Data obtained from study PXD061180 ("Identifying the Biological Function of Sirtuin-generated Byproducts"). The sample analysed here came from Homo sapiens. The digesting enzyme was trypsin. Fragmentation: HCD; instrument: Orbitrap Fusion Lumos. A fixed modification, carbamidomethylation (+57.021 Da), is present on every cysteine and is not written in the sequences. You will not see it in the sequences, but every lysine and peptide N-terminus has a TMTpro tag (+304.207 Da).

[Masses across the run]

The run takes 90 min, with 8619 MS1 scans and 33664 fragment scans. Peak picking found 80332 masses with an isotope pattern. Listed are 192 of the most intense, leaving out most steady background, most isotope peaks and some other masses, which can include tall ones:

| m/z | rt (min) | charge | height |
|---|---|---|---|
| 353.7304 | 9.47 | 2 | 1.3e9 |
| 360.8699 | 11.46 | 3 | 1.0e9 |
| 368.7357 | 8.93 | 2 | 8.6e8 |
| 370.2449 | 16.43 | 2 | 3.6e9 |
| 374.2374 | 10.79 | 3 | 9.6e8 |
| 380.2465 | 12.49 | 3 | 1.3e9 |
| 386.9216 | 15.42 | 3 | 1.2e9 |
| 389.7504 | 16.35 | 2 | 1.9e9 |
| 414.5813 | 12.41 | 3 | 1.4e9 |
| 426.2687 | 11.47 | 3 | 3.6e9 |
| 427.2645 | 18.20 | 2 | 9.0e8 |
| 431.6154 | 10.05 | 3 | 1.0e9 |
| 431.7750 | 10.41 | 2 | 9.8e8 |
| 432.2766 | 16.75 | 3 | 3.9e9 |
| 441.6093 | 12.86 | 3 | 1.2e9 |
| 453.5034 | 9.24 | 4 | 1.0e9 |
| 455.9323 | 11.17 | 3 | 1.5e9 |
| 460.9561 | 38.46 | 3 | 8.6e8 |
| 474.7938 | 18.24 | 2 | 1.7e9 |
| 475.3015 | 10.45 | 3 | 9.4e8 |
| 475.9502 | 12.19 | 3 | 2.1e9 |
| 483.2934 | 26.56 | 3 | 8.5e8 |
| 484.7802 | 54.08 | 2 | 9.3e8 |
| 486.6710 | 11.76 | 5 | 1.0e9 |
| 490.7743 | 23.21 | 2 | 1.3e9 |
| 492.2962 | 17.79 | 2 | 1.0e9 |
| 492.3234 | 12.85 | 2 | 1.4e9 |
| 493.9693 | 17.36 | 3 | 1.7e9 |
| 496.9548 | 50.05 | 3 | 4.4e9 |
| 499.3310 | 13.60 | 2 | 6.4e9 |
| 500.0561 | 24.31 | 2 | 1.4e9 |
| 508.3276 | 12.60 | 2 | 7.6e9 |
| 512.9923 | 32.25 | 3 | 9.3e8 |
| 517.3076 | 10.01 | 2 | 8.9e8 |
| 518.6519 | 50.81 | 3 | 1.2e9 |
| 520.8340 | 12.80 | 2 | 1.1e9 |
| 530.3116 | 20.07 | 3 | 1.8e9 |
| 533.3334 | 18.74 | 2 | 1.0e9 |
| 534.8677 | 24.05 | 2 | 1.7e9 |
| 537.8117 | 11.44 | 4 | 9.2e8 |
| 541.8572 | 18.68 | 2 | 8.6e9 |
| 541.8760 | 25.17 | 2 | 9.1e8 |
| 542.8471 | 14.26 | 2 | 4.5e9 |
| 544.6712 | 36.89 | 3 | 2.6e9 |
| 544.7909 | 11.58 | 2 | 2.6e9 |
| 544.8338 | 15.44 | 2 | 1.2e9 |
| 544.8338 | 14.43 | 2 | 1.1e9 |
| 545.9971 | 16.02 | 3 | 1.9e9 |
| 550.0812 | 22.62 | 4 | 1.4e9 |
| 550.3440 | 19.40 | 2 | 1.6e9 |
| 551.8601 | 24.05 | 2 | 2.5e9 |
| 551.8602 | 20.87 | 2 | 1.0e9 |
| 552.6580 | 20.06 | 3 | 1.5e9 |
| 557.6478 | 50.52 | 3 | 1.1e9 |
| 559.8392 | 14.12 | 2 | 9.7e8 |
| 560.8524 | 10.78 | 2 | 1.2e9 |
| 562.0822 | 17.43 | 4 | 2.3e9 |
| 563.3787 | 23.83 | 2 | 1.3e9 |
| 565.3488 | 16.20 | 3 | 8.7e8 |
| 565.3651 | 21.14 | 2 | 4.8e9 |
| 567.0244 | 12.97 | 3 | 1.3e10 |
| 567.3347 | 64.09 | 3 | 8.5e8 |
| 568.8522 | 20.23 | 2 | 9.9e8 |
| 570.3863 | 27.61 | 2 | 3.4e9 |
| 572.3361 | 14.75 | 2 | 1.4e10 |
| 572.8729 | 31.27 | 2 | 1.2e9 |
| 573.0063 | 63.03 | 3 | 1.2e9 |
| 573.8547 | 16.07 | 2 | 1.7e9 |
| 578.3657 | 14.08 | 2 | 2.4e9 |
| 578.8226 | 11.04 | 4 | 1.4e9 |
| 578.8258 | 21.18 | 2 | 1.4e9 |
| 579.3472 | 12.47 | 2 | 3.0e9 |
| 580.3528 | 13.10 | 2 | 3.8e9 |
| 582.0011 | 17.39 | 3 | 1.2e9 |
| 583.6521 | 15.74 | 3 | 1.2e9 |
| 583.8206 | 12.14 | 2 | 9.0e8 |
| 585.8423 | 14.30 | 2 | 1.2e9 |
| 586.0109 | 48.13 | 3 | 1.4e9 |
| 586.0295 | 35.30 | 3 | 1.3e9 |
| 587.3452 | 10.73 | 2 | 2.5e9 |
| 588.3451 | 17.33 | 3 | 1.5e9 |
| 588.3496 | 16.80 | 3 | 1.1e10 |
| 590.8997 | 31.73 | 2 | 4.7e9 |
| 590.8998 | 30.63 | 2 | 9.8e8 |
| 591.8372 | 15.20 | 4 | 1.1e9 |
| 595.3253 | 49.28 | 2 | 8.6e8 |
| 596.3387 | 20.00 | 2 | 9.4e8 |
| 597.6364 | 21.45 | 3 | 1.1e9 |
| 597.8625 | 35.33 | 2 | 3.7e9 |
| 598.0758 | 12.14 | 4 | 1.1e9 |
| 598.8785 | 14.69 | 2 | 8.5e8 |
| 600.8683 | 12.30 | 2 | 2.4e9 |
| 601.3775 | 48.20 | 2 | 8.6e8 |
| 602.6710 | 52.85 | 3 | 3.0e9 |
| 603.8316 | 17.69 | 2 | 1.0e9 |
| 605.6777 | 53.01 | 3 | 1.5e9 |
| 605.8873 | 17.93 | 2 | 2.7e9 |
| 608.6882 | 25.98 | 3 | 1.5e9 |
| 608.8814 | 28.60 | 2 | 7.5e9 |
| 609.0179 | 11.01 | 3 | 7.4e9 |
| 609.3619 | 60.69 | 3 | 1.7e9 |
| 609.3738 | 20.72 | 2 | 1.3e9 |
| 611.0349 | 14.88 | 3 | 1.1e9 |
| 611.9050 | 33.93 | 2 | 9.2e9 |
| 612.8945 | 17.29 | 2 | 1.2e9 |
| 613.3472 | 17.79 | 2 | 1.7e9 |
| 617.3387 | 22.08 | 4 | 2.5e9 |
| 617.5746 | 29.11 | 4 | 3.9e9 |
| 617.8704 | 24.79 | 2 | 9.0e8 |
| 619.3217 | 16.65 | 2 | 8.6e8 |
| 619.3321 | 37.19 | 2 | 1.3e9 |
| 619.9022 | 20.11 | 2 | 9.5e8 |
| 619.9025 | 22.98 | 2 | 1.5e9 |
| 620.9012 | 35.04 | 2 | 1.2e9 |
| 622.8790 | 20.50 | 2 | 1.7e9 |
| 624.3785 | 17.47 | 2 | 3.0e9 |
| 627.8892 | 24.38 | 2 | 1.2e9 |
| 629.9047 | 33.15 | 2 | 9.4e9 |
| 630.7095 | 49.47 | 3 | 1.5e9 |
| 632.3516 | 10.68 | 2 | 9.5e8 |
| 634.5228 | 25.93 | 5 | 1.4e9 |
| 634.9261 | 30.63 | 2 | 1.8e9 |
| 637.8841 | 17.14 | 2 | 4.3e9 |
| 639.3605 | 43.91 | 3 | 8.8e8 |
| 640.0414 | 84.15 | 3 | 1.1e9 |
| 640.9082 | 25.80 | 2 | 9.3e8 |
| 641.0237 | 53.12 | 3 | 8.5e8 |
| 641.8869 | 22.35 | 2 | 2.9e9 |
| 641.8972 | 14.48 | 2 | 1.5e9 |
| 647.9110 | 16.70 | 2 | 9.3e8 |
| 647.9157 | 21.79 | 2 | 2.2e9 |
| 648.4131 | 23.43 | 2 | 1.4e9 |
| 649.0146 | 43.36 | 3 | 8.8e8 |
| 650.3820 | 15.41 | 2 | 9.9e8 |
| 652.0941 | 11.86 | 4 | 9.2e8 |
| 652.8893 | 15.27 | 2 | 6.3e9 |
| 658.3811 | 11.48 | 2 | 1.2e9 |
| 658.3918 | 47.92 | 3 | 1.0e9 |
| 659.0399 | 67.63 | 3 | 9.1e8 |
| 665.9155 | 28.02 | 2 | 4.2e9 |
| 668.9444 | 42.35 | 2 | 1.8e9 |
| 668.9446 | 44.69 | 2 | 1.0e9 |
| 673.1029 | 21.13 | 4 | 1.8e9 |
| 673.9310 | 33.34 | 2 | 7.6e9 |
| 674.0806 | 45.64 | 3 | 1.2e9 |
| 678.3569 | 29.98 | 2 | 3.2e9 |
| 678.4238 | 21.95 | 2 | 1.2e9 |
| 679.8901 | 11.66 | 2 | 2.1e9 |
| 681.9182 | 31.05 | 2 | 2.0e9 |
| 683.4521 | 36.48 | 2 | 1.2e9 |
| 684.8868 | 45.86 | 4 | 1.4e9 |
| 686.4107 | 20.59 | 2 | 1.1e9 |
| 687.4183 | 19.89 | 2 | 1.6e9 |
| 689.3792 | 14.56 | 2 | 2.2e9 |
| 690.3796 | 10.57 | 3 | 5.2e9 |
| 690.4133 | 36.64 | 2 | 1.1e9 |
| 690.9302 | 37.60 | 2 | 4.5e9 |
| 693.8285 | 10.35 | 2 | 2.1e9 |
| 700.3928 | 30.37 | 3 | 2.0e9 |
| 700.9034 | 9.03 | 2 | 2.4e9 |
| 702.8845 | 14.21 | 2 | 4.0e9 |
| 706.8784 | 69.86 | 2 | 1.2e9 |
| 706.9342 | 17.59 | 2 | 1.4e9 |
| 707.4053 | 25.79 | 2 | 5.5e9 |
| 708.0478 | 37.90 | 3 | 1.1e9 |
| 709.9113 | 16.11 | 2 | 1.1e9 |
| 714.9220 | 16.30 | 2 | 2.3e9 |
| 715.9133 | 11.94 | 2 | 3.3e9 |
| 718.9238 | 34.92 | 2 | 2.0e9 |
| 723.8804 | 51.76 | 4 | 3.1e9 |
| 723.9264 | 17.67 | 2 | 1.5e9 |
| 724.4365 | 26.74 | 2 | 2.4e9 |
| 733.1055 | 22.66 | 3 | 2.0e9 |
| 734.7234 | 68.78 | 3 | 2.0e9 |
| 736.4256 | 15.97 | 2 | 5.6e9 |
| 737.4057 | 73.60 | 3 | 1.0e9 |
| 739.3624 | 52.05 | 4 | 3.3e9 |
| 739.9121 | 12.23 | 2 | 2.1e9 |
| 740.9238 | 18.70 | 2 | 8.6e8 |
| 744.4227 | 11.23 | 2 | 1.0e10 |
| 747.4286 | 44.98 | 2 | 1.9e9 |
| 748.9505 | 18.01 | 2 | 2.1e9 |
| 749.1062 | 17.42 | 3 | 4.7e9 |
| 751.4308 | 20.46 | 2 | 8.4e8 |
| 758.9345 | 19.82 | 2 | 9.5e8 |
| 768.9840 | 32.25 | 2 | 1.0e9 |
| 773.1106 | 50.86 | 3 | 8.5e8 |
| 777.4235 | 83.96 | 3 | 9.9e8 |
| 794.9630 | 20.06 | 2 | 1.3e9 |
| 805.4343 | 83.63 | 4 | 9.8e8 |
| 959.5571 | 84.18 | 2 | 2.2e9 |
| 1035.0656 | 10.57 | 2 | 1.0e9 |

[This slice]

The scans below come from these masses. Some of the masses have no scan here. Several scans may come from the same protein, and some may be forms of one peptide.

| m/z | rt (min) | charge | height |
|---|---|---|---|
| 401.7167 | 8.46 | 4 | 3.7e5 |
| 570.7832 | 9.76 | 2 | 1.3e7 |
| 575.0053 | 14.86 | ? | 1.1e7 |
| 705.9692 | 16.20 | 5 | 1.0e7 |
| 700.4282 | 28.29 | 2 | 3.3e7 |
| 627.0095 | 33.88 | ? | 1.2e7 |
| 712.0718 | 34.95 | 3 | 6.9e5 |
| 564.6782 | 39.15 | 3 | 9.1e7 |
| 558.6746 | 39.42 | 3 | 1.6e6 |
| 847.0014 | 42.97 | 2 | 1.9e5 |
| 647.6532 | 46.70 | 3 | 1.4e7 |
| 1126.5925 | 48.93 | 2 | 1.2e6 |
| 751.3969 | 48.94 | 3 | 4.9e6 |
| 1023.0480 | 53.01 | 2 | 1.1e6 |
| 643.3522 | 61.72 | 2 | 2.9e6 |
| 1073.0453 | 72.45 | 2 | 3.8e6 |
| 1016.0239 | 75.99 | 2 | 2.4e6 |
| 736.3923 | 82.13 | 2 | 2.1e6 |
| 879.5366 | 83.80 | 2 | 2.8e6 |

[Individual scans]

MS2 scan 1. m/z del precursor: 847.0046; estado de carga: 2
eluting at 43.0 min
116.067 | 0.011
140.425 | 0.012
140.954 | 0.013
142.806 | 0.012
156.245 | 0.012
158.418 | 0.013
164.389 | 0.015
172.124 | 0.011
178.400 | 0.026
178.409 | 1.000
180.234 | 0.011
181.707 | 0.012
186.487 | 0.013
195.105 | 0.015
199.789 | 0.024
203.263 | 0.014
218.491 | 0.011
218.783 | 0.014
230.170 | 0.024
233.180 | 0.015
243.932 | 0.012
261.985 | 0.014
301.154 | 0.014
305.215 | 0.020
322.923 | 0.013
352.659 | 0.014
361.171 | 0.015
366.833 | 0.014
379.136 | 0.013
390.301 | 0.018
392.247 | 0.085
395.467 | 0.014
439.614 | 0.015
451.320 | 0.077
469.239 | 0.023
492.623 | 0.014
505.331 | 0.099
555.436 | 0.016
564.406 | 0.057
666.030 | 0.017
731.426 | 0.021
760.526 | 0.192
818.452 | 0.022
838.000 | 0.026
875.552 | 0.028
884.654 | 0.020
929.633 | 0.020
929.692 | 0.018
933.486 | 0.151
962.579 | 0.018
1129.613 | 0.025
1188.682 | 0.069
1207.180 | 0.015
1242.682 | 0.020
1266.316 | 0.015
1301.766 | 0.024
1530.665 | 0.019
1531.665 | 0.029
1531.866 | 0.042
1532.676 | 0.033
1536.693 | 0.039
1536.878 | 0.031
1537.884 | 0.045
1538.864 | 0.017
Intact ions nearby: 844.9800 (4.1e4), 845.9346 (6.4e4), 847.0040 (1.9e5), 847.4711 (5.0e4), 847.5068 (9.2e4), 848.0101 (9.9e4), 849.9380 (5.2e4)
Ion assignments:
760.526,y4
933.486,b6
505.331,b2
392.247,b1
451.320,y1
1188.682,y8
564.406,y2
875.552,y5
838.000,precursor-H2O^2
1129.613,b8
1301.766,y9
818.452,b5
731.426,b4
305.215,tag ion
1242.682,b9
962.579,y6
First choice: SLPQ(+0.98)SDPVLK [95%]
Protein: Glyoxalase domain-containing protein 4 (GLOD4, Q9HC38)

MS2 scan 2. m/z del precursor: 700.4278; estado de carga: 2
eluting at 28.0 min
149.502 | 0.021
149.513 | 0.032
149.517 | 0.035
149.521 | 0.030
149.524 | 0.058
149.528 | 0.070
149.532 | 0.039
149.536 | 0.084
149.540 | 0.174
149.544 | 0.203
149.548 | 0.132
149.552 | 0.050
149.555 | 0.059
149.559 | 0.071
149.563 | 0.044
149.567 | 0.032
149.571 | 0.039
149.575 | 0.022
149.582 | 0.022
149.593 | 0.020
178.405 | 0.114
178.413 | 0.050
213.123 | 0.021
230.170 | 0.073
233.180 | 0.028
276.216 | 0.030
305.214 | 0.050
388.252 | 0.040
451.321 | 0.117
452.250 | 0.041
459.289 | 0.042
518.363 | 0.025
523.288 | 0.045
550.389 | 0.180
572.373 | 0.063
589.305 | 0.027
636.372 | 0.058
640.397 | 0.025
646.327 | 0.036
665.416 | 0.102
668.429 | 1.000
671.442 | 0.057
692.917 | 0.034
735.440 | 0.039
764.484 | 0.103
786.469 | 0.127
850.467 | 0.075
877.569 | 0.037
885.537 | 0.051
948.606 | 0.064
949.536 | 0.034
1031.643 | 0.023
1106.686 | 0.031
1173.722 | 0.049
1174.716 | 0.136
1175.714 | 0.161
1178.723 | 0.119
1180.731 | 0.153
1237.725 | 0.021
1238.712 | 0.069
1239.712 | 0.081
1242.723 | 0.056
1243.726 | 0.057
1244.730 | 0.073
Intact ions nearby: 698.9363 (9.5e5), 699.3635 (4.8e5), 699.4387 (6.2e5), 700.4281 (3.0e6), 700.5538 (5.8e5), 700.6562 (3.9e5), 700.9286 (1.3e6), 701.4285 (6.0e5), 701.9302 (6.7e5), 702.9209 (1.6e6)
Ion assignments:
668.429,precursor-CH4SO^2
550.389,y2
786.469,b5-CH4SO
451.321,y1
764.484,y4
665.416,y3
850.467,b5
948.606,y6
572.373,b3-CH4SO
636.372,b3
671.442,b4-CH4SO
885.537,b6-CH4SO
305.214,tag ion
523.288,b2
459.289,b2-CH4SO
452.250,b1
735.440,b4
877.569,y5
949.536,b6
First choice: M(+15.99)AIVDVK [99%]
Protein: Alpha-2-macroglobulin (A2M, Q7SIH1, Bos taurus), a common contaminant

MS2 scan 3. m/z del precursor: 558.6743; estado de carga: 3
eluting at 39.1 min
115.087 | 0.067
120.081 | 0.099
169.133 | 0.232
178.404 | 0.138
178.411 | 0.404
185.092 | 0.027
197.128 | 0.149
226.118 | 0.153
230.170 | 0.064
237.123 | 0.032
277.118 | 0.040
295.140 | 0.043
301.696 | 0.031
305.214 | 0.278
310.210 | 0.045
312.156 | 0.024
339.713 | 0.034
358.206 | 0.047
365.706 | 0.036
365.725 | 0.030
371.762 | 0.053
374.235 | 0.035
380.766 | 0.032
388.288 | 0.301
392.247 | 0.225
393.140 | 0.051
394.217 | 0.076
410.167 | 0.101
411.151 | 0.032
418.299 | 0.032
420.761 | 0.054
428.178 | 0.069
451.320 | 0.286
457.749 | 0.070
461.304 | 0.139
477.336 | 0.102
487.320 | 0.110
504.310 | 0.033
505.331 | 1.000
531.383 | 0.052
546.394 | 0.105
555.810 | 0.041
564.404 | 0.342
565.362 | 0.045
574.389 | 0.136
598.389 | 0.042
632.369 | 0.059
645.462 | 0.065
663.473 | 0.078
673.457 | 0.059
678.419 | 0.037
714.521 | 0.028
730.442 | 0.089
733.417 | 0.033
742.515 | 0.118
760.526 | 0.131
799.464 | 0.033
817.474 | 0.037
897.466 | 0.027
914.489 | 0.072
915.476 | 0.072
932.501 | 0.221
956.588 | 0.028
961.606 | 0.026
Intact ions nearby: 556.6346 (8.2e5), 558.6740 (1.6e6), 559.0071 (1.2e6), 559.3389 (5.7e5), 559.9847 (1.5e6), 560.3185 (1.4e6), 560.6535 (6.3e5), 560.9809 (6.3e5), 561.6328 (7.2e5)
Ion assignments: -
First choice: none found

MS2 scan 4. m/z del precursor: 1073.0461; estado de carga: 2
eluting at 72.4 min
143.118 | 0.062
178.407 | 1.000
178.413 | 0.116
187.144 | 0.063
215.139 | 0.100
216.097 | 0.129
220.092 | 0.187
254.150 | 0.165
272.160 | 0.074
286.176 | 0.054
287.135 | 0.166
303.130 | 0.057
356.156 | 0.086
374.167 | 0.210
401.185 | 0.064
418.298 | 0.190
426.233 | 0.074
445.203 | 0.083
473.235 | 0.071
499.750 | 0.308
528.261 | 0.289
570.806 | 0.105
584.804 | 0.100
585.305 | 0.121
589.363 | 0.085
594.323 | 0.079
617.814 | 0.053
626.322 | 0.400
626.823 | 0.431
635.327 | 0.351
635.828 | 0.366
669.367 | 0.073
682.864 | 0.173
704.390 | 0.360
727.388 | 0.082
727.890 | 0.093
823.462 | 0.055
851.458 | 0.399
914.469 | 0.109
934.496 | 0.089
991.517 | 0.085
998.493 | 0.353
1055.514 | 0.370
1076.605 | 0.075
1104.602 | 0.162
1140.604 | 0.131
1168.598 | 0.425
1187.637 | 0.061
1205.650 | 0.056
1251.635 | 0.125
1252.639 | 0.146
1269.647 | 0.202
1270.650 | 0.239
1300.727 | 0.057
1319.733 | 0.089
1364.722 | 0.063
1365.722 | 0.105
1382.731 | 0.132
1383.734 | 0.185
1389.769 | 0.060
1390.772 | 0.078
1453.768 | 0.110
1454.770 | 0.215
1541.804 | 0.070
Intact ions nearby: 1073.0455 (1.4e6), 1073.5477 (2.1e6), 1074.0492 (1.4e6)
Ion assignments:
1168.598,b8
851.458,b5
1055.514,b7
704.390,b4
998.493,b6
1270.650,b9 isotope
374.167,int. ASSQ
1269.647,b9
418.298,b1
220.092,y2
1383.734,b10 isotope
287.135,int. SQA
254.150,int. GIT-H2O
1104.602,b8-CH4SO
1252.639,b9-H2O isotope
1382.731,b10
1140.604,a8
1251.635,b9-H2O
1453.768,b11
1365.722,b10-H2O isotope
934.496,b6-CH4SO
991.517,b7-CH4SO
589.363,b3
1390.772,b11-CH4SO isotope
272.160,int. GIT
1364.722,b10-H2O
1389.769,b11-CH4SO
303.130,int. SSQ
1205.650,b9-CH4SO
823.462,a5
286.176,int. TLA
First choice: LGNDFM(+15.99)GITLASSQAVSN [99%]
Protein: Glyoxalase domain-containing protein 4 (GLOD4, Q9HC38)

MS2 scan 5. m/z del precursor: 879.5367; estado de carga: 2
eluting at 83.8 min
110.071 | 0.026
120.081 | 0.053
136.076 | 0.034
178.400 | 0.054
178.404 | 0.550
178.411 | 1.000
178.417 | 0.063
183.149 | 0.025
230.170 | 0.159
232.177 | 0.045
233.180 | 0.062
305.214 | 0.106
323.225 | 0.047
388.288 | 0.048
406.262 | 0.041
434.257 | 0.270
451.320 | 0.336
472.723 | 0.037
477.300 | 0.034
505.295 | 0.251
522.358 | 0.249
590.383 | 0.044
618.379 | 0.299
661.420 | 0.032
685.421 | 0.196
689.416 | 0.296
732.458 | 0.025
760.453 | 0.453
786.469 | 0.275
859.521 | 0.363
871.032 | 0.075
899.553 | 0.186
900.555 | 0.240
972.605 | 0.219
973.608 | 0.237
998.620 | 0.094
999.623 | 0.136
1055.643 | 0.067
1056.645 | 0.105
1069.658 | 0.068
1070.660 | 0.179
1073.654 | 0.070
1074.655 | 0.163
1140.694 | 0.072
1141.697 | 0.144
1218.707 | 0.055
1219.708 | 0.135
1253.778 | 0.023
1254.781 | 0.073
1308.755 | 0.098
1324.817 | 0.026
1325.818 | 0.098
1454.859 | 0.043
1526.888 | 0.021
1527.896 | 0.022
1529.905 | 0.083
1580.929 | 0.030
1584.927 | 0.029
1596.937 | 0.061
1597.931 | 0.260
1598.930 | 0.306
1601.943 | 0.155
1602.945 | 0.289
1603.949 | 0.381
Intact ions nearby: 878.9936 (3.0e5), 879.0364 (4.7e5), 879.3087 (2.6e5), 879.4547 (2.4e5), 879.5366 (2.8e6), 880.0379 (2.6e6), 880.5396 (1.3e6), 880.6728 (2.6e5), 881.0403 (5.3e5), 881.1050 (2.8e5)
Ion assignments:
760.453,b5
859.521,b6
451.320,y1
618.379,b3
689.416,b4
786.469,y4
434.257,b1
505.295,b2
522.358,y2
973.608,b7 isotope
972.605,b7
685.421,y3
899.553,y5
305.214,tag ion
998.620,y6
871.032,precursor-NH3^2
1140.694,y8
1073.654,b8
1069.658,y7
1055.643,b8-H2O
1218.707,b9-H2O
590.383,a3
406.262,a1
136.076,Imm-Y
477.300,a2
661.420,a4
1324.817,y10
732.458,a5
1253.778,y9
First choice: EALAAVLTYAK [99%]
Protein: Protein transport protein Sec31A (SEC31A, O94979)

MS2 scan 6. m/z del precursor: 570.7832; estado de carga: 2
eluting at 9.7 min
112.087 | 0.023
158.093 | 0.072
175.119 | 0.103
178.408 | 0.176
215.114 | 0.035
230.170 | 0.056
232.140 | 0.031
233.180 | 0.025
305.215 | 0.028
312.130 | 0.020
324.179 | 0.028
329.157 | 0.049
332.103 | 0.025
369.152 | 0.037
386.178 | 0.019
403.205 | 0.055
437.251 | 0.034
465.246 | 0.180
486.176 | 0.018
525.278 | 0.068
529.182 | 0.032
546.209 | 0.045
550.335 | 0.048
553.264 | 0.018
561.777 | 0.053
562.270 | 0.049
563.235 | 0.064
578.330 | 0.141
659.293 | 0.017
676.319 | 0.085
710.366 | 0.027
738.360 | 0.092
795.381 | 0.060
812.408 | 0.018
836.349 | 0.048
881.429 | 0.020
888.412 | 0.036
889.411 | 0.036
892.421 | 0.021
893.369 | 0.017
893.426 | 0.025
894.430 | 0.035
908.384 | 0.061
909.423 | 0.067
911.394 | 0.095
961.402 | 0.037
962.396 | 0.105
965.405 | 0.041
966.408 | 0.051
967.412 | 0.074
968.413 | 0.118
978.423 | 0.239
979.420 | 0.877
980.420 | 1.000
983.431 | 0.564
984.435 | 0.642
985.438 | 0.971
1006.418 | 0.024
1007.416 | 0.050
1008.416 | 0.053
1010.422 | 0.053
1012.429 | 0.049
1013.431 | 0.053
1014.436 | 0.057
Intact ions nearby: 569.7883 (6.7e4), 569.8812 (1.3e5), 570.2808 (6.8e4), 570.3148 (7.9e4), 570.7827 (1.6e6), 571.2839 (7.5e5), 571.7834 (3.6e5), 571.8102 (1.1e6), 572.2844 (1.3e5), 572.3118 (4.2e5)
Ion assignments:
465.246,b1
578.330,b2
175.119,y1
738.360,b3
676.319,y6
158.093,y1-NH3
909.423,b5
563.235,y5
795.381,b4
403.205,y4
561.777,precursor-H2O^2
329.157,y3-NH3
562.270,precursor-NH3^2
550.335,a2
546.209,y5-NH3
215.114,y2-NH3
437.251,a1
232.140,y2
305.215,tag ion
710.366,a3
112.087,Imm-R-NH3
881.429,a5
386.178,y4-NH3
659.293,y6-NH3
First choice: CICGNGR [99%]
Protein: Alpha-2-macroglobulin (A2M, Q7SIH1, Bos taurus), a common contaminant

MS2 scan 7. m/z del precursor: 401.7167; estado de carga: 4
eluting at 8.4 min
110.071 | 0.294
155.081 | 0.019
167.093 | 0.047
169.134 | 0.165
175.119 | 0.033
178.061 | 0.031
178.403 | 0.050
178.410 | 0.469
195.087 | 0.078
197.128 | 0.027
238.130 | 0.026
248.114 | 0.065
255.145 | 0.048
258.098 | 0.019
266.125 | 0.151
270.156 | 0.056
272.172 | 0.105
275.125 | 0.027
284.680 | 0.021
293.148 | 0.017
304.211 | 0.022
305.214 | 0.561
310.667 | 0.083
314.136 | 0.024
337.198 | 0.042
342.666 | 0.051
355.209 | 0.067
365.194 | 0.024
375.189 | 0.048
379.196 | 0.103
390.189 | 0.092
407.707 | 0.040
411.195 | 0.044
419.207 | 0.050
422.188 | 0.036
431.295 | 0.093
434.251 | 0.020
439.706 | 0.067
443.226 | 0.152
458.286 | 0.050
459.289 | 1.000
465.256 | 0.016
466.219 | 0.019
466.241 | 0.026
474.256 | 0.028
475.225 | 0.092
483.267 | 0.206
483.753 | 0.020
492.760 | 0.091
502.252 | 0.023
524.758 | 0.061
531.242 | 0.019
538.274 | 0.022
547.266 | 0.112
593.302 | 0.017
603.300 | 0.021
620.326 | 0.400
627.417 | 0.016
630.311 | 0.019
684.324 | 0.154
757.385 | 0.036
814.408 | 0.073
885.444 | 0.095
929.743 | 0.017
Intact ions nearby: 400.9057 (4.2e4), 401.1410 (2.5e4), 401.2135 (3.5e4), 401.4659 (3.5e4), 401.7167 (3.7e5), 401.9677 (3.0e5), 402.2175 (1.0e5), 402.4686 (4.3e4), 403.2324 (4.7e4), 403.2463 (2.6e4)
Ion assignments:
459.289,b2
305.214,tag ion
620.326,y5-CH4SO
110.071,Imm-H
483.267,y4-CH4SO
684.324,y5
443.226,y8-CH4SO^2
266.125,int. AGH
547.266,y4
272.172,y2
379.196,y6-CH4SO^2
885.444,y8-CH4SO
431.295,a2
475.225,y8^2
492.760,y9-CH4SO^2
310.667,y5-CH4SO^2
814.408,y7-CH4SO
355.209,y3-CH4SO
439.706,y7^2
524.758,y9^2
342.666,y5^2
419.207,y3
255.145,y2-NH3
411.195,y6^2
407.707,y7-CH4SO^2
757.385,y6-CH4SO
175.119,y1
365.194,int. VAGH
First choice: PGPVAGHHQM(+15.99)PR [99%]
Protein: Protein transport protein Sec31A (SEC31A, O94979)

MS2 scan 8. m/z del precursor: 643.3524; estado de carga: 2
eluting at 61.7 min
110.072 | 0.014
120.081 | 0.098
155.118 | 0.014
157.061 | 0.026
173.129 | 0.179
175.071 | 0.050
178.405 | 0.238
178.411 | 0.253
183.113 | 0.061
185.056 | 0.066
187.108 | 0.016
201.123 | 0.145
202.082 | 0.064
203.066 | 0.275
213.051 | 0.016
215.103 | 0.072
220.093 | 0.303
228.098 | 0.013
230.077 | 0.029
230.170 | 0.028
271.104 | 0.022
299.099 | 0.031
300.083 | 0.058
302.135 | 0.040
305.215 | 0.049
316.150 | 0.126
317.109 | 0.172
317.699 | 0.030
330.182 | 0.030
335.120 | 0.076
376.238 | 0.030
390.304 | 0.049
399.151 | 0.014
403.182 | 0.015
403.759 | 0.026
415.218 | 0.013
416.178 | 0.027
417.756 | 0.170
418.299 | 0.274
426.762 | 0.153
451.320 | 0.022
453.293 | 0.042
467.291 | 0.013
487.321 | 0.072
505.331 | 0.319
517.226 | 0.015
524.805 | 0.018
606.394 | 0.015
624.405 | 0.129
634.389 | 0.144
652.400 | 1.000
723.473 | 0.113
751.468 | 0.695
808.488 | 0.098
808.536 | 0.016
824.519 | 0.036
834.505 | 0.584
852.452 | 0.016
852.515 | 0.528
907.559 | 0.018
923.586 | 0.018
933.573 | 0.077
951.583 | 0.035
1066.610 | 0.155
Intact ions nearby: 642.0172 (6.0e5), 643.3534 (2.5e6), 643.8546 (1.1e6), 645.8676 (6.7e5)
Ion assignments:
652.400,b3
751.468,b4
834.505,b5-H2O
852.515,b5
505.331,b2
220.093,y2
203.066,y2-NH3
418.299,b1
173.129,int. VT-CO
317.109,y3-H2O
1066.610,b7
201.123,int. VT
634.389,b3-H2O
624.405,a3
316.150,int. TVD
723.473,a4
120.081,Imm-F
933.573,b6-H2O
335.120,y3
215.103,int. VD
487.321,b2-H2O
202.082,y2-H2O
183.113,int. VT-H2O
305.215,tag ion
390.304,a1
302.135,int. VDS
824.519,a5
951.583,b6
416.178,y4-H2O
923.586,a6
187.108,int. VD-CO
403.182,int. TVDS
517.226,y5-H2O
415.218,int. VTVD
First choice: LSFVTVDSN [99%]
Protein: Alpha-2-macroglobulin (A2M, Q7SIH1, Bos taurus), a common contaminant

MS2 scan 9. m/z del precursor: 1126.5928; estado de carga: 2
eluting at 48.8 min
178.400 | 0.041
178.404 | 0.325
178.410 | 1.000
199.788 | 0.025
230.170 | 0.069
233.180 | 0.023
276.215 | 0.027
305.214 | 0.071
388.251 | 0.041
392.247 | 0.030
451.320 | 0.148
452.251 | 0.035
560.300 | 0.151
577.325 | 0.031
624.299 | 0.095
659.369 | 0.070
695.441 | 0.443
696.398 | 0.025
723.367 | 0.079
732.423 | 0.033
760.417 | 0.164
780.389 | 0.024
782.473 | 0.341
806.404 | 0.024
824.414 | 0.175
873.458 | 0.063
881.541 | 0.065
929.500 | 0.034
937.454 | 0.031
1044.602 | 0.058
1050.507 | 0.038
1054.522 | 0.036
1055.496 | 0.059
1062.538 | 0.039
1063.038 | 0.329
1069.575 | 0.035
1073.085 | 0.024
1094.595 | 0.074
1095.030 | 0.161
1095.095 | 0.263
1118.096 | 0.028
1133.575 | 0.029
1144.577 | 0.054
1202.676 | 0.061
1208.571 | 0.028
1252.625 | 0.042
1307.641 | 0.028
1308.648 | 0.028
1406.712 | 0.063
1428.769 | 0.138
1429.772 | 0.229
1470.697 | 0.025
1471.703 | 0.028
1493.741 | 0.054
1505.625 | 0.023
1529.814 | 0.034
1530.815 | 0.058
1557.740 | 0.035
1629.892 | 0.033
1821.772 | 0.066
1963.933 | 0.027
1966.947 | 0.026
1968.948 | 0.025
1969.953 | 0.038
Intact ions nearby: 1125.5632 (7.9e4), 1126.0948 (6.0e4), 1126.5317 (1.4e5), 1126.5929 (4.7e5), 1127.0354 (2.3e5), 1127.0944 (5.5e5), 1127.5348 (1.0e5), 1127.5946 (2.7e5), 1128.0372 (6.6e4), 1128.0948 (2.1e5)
Ion assignments:
695.441,y3
782.473,y4
1429.772,y10 isotope
824.414,b5
760.417,b5-CH4SO
560.300,b3-CH4SO
451.320,y1
1428.769,y10
624.299,b3
723.367,b4
1094.595,precursor-CH4SO^2
305.214,tag ion
659.369,b4-CH4SO
881.541,y5
1406.712,b11-CH4SO
1202.676,y8
1530.815,y11 isotope
1044.602,y6
1144.577,b9-CH4SO
1493.741,b12-CH4SO
1050.507,b7
1557.740,b12
452.251,b1
1529.814,y11
1471.703,b11 isotope
1308.648,b10-CH4SO isotope
1208.571,b9
1307.641,b10-CH4SO
1470.697,b11
806.404,b5-H2O
First choice: M(+15.99)GDVTPEGTYVSPFK [99%]
Protein: Peroxisomal acyl-coenzyme A oxidase 3 (ACOX3, O15254)

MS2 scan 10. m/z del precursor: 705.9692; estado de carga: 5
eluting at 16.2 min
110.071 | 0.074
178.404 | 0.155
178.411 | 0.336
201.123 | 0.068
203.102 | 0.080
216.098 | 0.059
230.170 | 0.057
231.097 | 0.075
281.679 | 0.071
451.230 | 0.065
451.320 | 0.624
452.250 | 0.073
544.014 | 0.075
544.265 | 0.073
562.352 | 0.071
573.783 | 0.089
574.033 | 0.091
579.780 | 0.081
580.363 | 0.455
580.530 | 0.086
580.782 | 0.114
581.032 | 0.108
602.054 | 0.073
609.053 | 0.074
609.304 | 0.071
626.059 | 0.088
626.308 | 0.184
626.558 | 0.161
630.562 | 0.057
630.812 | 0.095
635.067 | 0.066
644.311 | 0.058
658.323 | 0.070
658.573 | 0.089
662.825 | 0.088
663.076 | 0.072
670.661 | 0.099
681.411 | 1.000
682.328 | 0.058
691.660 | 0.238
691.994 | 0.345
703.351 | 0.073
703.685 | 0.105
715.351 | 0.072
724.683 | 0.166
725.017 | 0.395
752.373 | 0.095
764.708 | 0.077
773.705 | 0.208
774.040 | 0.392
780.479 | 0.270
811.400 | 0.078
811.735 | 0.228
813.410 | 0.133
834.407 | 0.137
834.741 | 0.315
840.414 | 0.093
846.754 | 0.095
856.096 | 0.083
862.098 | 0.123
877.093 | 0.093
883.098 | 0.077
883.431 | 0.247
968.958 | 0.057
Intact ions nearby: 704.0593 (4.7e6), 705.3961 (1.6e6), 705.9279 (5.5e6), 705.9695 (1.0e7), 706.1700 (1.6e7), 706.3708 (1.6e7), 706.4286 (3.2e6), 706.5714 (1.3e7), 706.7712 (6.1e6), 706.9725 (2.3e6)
Ion assignments:
681.411,y3
451.320,y1
580.363,y2
725.017,b16^3 isotope
774.040,b17^3 isotope
691.994,b15^3 isotope
780.479,y4
691.660,b15^3
773.705,b17^3
724.683,b16^3
840.414,b19^3
579.780,b8^2
203.102,int. TE-CO
811.400,b18^3
883.098,b20^3
231.097,int. TE
110.071,Imm-H
452.250,b1
281.679,y2-H2O^2
562.352,y2-H2O
201.123,int. IS
451.230,b5^2
216.098,int. SQ
First choice: M(+15.99)PSHQGAEQQQQQHHVFISQVVTEK [99%]
Protein: Protein transport protein Sec31A (SEC31A, O94979)

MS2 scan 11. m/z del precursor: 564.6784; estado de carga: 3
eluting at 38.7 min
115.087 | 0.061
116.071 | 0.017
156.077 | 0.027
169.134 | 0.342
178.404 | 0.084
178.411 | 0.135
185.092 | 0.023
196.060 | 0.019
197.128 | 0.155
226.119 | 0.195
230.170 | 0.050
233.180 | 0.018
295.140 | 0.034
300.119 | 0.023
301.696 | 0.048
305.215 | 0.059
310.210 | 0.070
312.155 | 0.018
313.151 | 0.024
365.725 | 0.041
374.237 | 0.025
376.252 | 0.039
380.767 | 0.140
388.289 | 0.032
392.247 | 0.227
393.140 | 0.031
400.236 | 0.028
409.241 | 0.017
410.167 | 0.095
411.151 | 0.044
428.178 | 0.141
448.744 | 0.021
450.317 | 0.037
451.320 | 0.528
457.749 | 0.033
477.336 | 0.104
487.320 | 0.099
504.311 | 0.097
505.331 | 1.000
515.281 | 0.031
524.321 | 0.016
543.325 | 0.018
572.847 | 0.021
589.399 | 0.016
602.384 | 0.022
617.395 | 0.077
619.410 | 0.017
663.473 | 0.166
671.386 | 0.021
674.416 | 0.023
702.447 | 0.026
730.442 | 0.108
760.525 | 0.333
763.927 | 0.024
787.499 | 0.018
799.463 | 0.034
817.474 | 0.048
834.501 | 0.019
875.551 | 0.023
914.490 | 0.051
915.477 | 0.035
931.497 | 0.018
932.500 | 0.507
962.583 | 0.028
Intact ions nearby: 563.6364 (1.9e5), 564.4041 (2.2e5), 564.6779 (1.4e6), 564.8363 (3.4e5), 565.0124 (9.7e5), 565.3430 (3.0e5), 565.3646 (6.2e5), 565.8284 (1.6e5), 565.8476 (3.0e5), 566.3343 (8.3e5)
Against scan 1, the neutral mass is about 0.98 Da lighter. Recurring here: that scan's b1, b2, y1, y4, y5 and y6. Moved by the same mass: that scan's b4 to 730.442, b5 to 817.474, b6 to 932.500.
Ion assignments:
505.331,b2
451.320,y1
932.500,b6
169.134,int. PV-CO
760.525,y4
392.247,b1
226.119,int. PQ
663.473,y3
197.128,int. PV
428.178,int. PQSD
380.767,y4^2
730.442,b4
477.336,a2
487.320,b2-H2O
305.215,tag ion
914.490,b6-H2O
817.474,b5
915.477,b6-NH3
799.463,b5-H2O
295.140,int. PQS-H2O
962.583,y6
702.447,a4
313.151,int. PQS
875.551,y5
300.119,int. SDP
602.384,b3
312.155,int. DPV
First choice: SLPQSDPVLK [99%]
Protein: Glyoxalase domain-containing protein 4 (GLOD4, Q9HC38)

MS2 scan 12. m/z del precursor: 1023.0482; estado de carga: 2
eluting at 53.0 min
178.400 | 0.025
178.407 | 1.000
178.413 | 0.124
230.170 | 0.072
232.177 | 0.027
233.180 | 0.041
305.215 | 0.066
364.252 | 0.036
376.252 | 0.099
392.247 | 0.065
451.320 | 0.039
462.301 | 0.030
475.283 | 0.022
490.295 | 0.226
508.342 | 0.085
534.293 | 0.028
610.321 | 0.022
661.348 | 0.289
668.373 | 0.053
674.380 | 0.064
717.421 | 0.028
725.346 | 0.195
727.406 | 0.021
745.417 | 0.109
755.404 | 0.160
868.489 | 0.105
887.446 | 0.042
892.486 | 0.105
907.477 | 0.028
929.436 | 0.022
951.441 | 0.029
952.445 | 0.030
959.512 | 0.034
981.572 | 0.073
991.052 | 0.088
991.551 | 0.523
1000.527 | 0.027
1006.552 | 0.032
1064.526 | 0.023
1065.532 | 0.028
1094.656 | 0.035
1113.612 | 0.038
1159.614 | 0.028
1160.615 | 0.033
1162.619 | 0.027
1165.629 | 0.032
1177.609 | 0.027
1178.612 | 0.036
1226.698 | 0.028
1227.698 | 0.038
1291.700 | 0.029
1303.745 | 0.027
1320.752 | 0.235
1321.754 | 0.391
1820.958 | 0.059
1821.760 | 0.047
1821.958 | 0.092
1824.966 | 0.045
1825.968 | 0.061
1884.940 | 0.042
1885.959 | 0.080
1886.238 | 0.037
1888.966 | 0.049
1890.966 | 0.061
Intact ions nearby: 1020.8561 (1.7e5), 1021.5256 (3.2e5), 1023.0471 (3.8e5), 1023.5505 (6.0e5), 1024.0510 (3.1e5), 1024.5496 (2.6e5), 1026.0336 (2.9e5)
Ion assignments:
661.348,b4-CH4SO
1320.752,y9
725.346,b4
755.404,y4
868.489,y5
991.052,precursor-CH4SO^2
508.342,y2
981.572,y6
305.215,tag ion
392.247,b1
668.373,y3
887.446,b6-CH4SO
451.320,y1
1227.698,b9-CH4SO isotope
1113.612,b8-CH4SO
364.252,a1
1178.612,b8 isotope
1094.656,y7
952.445,b6 isotope
951.441,b6
1065.532,b7 isotope
1226.698,b9-CH4SO
1000.527,b7-CH4SO
1177.609,b8
1064.526,b7
610.321,b3
475.283,b2-CH4SO
First choice: SM(+15.99)ADPELLLSCGK [99%]
Protein: Protein transport protein Sec31A (SEC31A, O94979)

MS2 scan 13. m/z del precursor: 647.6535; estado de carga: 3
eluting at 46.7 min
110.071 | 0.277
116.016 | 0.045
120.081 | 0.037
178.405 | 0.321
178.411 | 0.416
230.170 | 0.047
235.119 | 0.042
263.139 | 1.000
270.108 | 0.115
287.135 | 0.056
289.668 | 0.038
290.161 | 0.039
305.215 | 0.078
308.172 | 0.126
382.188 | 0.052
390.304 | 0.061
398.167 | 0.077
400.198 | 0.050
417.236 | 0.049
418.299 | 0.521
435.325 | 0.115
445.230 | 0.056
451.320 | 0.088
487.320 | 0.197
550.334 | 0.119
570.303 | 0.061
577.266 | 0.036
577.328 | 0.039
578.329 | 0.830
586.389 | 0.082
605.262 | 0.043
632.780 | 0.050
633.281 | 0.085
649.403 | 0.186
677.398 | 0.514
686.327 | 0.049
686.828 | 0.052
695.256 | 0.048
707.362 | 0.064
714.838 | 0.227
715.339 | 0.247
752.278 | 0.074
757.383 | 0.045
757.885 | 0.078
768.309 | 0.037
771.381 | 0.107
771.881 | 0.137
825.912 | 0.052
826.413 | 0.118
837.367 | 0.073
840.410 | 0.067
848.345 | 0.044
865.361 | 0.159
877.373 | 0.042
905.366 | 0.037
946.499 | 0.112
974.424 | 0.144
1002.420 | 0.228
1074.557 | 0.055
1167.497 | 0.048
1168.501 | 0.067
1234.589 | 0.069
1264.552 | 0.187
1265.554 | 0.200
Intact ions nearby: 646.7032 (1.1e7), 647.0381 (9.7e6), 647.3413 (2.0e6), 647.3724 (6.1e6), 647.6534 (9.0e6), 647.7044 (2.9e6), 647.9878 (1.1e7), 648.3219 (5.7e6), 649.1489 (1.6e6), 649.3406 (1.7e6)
Ion assignments:
263.139,y2
578.329,b2
418.299,b1
677.398,b3
110.071,Imm-H
715.339,b10^2 isotope
714.838,b10^2
1265.554,y11 isotope
1264.552,y11
649.403,a3
771.881,b11^2 isotope
308.172,int. HGL
550.334,a2
270.108,int. PGD
946.499,b6
771.381,b11^2
305.215,tag ion
398.167,int. PGDQ
1234.589,b8
1168.501,y10 isotope
707.362,y6
570.303,y5
390.304,a1
445.230,int. HGLH
1074.557,b7
382.188,y3-H2O
686.828,b9^2 isotope
400.198,y3
632.780,y11^2
686.327,b9^2
695.256,int. PGDQCH
1167.497,y10
235.119,int. HP
120.081,Imm-F
First choice: LCVPGDQCHGLHPF [99%]
Protein: Peroxisomal acyl-coenzyme A oxidase 3 (ACOX3, O15254)

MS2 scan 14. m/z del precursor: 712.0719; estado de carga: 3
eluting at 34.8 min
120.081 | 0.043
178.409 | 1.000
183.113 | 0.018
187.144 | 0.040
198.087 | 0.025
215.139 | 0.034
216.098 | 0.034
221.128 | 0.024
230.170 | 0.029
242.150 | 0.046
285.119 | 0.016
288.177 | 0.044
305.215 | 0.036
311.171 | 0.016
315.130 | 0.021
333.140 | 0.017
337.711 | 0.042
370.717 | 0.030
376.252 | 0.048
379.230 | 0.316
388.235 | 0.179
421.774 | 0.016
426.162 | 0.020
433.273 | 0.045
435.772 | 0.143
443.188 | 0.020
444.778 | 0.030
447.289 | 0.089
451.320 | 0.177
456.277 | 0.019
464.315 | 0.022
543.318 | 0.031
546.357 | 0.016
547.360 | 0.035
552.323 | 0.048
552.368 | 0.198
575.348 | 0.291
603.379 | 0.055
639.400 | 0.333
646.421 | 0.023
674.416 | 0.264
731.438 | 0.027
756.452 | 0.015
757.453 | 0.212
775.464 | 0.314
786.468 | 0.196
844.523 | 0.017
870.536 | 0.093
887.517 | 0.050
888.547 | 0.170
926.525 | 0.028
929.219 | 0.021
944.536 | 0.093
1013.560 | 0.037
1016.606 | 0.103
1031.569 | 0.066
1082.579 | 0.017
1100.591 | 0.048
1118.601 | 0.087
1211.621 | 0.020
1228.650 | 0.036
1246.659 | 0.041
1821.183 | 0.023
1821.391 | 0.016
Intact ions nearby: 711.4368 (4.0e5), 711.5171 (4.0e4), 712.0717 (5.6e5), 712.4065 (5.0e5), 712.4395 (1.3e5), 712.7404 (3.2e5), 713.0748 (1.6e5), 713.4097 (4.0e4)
Ion assignments:
639.400,y3
775.464,b5
575.348,b3
674.416,b4
757.453,b5-H2O
552.368,y2
786.468,y4
451.320,y1
888.547,b6
1016.606,b7
870.536,b6-H2O
944.536,y6
447.289,b2
1118.601,y8
1031.569,y7
887.517,y5
1100.591,y8-H2O
376.252,b1
242.150,int. IQ
120.081,Imm-F
1246.659,y9
187.144,int. TI-CO
1013.560,y7-H2O
305.215,tag ion
1228.650,y9-H2O
216.098,int. QS
215.139,int. TI
926.525,y6-H2O
198.087,int. QS-H2O
646.421,a4
333.140,int. SSGT
First choice: AAQVTIQSSGTFSTK [99%]
Protein: Alpha-2-macroglobulin (A2M, Q7SIH1, Bos taurus), a common contaminant

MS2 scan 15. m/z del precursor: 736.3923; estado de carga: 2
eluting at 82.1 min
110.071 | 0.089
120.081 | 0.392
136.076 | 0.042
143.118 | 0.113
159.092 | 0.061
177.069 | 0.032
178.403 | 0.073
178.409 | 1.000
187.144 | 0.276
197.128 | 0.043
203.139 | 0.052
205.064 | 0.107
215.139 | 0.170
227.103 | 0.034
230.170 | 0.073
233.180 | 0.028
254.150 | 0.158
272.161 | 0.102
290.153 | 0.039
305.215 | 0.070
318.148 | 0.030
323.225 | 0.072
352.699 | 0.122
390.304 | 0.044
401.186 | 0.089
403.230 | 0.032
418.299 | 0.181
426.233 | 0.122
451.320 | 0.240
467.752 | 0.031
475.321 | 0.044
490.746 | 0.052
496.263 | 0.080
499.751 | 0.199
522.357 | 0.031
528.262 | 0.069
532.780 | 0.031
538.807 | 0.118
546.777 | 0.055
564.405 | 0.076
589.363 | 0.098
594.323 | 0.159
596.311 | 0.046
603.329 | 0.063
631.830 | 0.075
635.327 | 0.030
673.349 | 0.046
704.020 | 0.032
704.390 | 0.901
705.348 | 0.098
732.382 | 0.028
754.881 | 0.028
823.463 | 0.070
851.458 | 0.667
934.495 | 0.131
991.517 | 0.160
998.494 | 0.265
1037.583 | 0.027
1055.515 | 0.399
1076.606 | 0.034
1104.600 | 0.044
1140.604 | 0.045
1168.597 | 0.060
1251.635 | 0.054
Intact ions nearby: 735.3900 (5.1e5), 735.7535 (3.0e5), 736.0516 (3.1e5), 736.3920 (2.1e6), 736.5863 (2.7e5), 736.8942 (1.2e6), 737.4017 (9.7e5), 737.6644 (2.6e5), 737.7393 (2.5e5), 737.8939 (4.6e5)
Against scan 4, this peptide measures about 673.31 Da lighter. Shared peaks include scan 4's b1, b3, b4, b5, b6, b7 and b8.
Ion assignments:
704.390,b4
851.458,b5
1055.515,b7
120.081,Imm-F
998.494,b6
418.299,b1
991.517,b7-CH4SO
254.150,int. GIT-H2O
934.495,b6-CH4SO
272.161,int. GIT
589.363,b3
305.215,tag ion
823.463,a5
1168.597,b8
1251.635,b9-H2O
203.139,y2
1140.604,a8
1104.600,b8-CH4SO
390.304,a1
475.321,b2
318.148,int. M(+15.99)GI
First choice: LGNDFM(+15.99)GITLA [99%]
Protein: Glyoxalase domain-containing protein 4 (GLOD4, Q9HC38)

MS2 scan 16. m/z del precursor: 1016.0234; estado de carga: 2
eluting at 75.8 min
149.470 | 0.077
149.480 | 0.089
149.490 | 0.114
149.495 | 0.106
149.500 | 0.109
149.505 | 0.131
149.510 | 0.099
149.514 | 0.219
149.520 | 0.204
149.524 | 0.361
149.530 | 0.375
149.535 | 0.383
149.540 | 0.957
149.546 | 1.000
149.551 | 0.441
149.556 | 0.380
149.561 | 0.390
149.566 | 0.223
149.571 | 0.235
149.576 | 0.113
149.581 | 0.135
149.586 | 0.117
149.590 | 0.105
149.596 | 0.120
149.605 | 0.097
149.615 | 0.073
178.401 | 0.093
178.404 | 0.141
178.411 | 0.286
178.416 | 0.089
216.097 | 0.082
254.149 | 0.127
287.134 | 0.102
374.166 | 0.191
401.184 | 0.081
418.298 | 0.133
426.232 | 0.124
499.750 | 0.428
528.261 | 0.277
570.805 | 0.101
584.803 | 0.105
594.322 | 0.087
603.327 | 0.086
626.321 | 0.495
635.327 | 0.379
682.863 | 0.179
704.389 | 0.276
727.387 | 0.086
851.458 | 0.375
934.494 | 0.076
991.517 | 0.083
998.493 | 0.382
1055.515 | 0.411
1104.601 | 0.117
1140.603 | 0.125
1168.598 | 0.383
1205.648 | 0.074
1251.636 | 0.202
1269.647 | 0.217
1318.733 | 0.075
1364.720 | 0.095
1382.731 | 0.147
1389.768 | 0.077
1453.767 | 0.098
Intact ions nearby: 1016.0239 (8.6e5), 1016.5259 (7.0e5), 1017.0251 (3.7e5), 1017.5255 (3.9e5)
Compared with scan 4, the neutral mass is about 114.05 Da lighter. The peaks in common include scan 4's b4, b5, b6, b7, b8, b9, b10 and b11.
Ion assignments:
1055.515,b7
1168.598,b8
998.493,b6
851.458,b5
704.389,b4
1269.647,b9
1251.636,b9-H2O
374.166,int. ASSQ
1382.731,b10
418.298,b1
1140.603,a8
1104.601,b8-CH4SO
287.134,int. SQA
1453.767,b11
1364.720,b10-H2O
991.517,b7-CH4SO
1389.768,b11-CH4SO
934.494,b6-CH4SO
1318.733,b10-CH4SO
1205.648,b9-CH4SO
First choice: LGNDFM(+15.99)GITLASSQAVS [99%]
Protein: Glyoxalase domain-containing protein 4 (GLOD4, Q9HC38)

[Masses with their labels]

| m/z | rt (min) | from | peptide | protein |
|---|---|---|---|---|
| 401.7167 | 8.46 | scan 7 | PGPVAGHHQM(+15.99)PR | SEC31A |
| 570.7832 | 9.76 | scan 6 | CICGNGR | A2M of Bos taurus, a contaminant |
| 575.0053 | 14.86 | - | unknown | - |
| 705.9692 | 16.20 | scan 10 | M(+15.99)PSHQGAEQQQQQHHVFISQVVTEK | SEC31A |
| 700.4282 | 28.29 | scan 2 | M(+15.99)AIVDVK | A2M of Bos taurus, a contaminant |
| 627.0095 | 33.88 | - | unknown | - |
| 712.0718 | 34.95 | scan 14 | AAQVTIQSSGTFSTK | A2M of Bos taurus, a contaminant |
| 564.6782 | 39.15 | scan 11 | SLPQSDPVLK | GLOD4 |
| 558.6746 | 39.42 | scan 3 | unknown | - |
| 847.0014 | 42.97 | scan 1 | SLPQ(+0.98)SDPVLK | GLOD4 |
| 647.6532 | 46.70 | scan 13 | LCVPGDQCHGLHPF | ACOX3 |
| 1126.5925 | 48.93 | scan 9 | M(+15.99)GDVTPEGTYVSPFK | ACOX3 |
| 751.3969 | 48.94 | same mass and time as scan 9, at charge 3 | M(+15.99)GDVTPEGTYVSPFK | ACOX3 |
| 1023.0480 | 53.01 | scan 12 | SM(+15.99)ADPELLLSCGK | SEC31A |
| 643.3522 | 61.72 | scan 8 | LSFVTVDSN | A2M of Bos taurus, a contaminant |
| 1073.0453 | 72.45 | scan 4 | LGNDFM(+15.99)GITLASSQAVSN | GLOD4 |
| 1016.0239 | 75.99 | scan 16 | LGNDFM(+15.99)GITLASSQAVS | GLOD4 |
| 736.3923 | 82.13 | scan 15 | LGNDFM(+15.99)GITLA | GLOD4 |
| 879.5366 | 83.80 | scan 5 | EALAAVLTYAK | SEC31A |

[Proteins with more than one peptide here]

- Scans 1, 4, 11, 15 and 16: 4 peptides of Glyoxalase domain-containing protein 4 (GLOD4, Q9HC38). These scans cover residues 97-114 and 146-155 of its 313 residues.
- Scans 2, 6, 8 and 14: 4 peptides of Alpha-2-macroglobulin (A2M, Q7SIH1, Bos taurus), a common contaminant. These scans cover residues 350-358, 848-854, 1312-1326 and 1415-1421 of its 1510 residues.
- Scans 5, 7, 10 and 12: 4 peptides of Protein transport protein Sec31A (SEC31A, O94979). These scans cover residues 269-281, 412-436, 651-661 and 814-825 of its 1220 residues.
- Scans 9 and 13: 2 peptides of Peroxisomal acyl-coenzyme A oxidase 3 (ACOX3, O15254). These scans cover residues 213-226 and 277-291 of its 700 residues.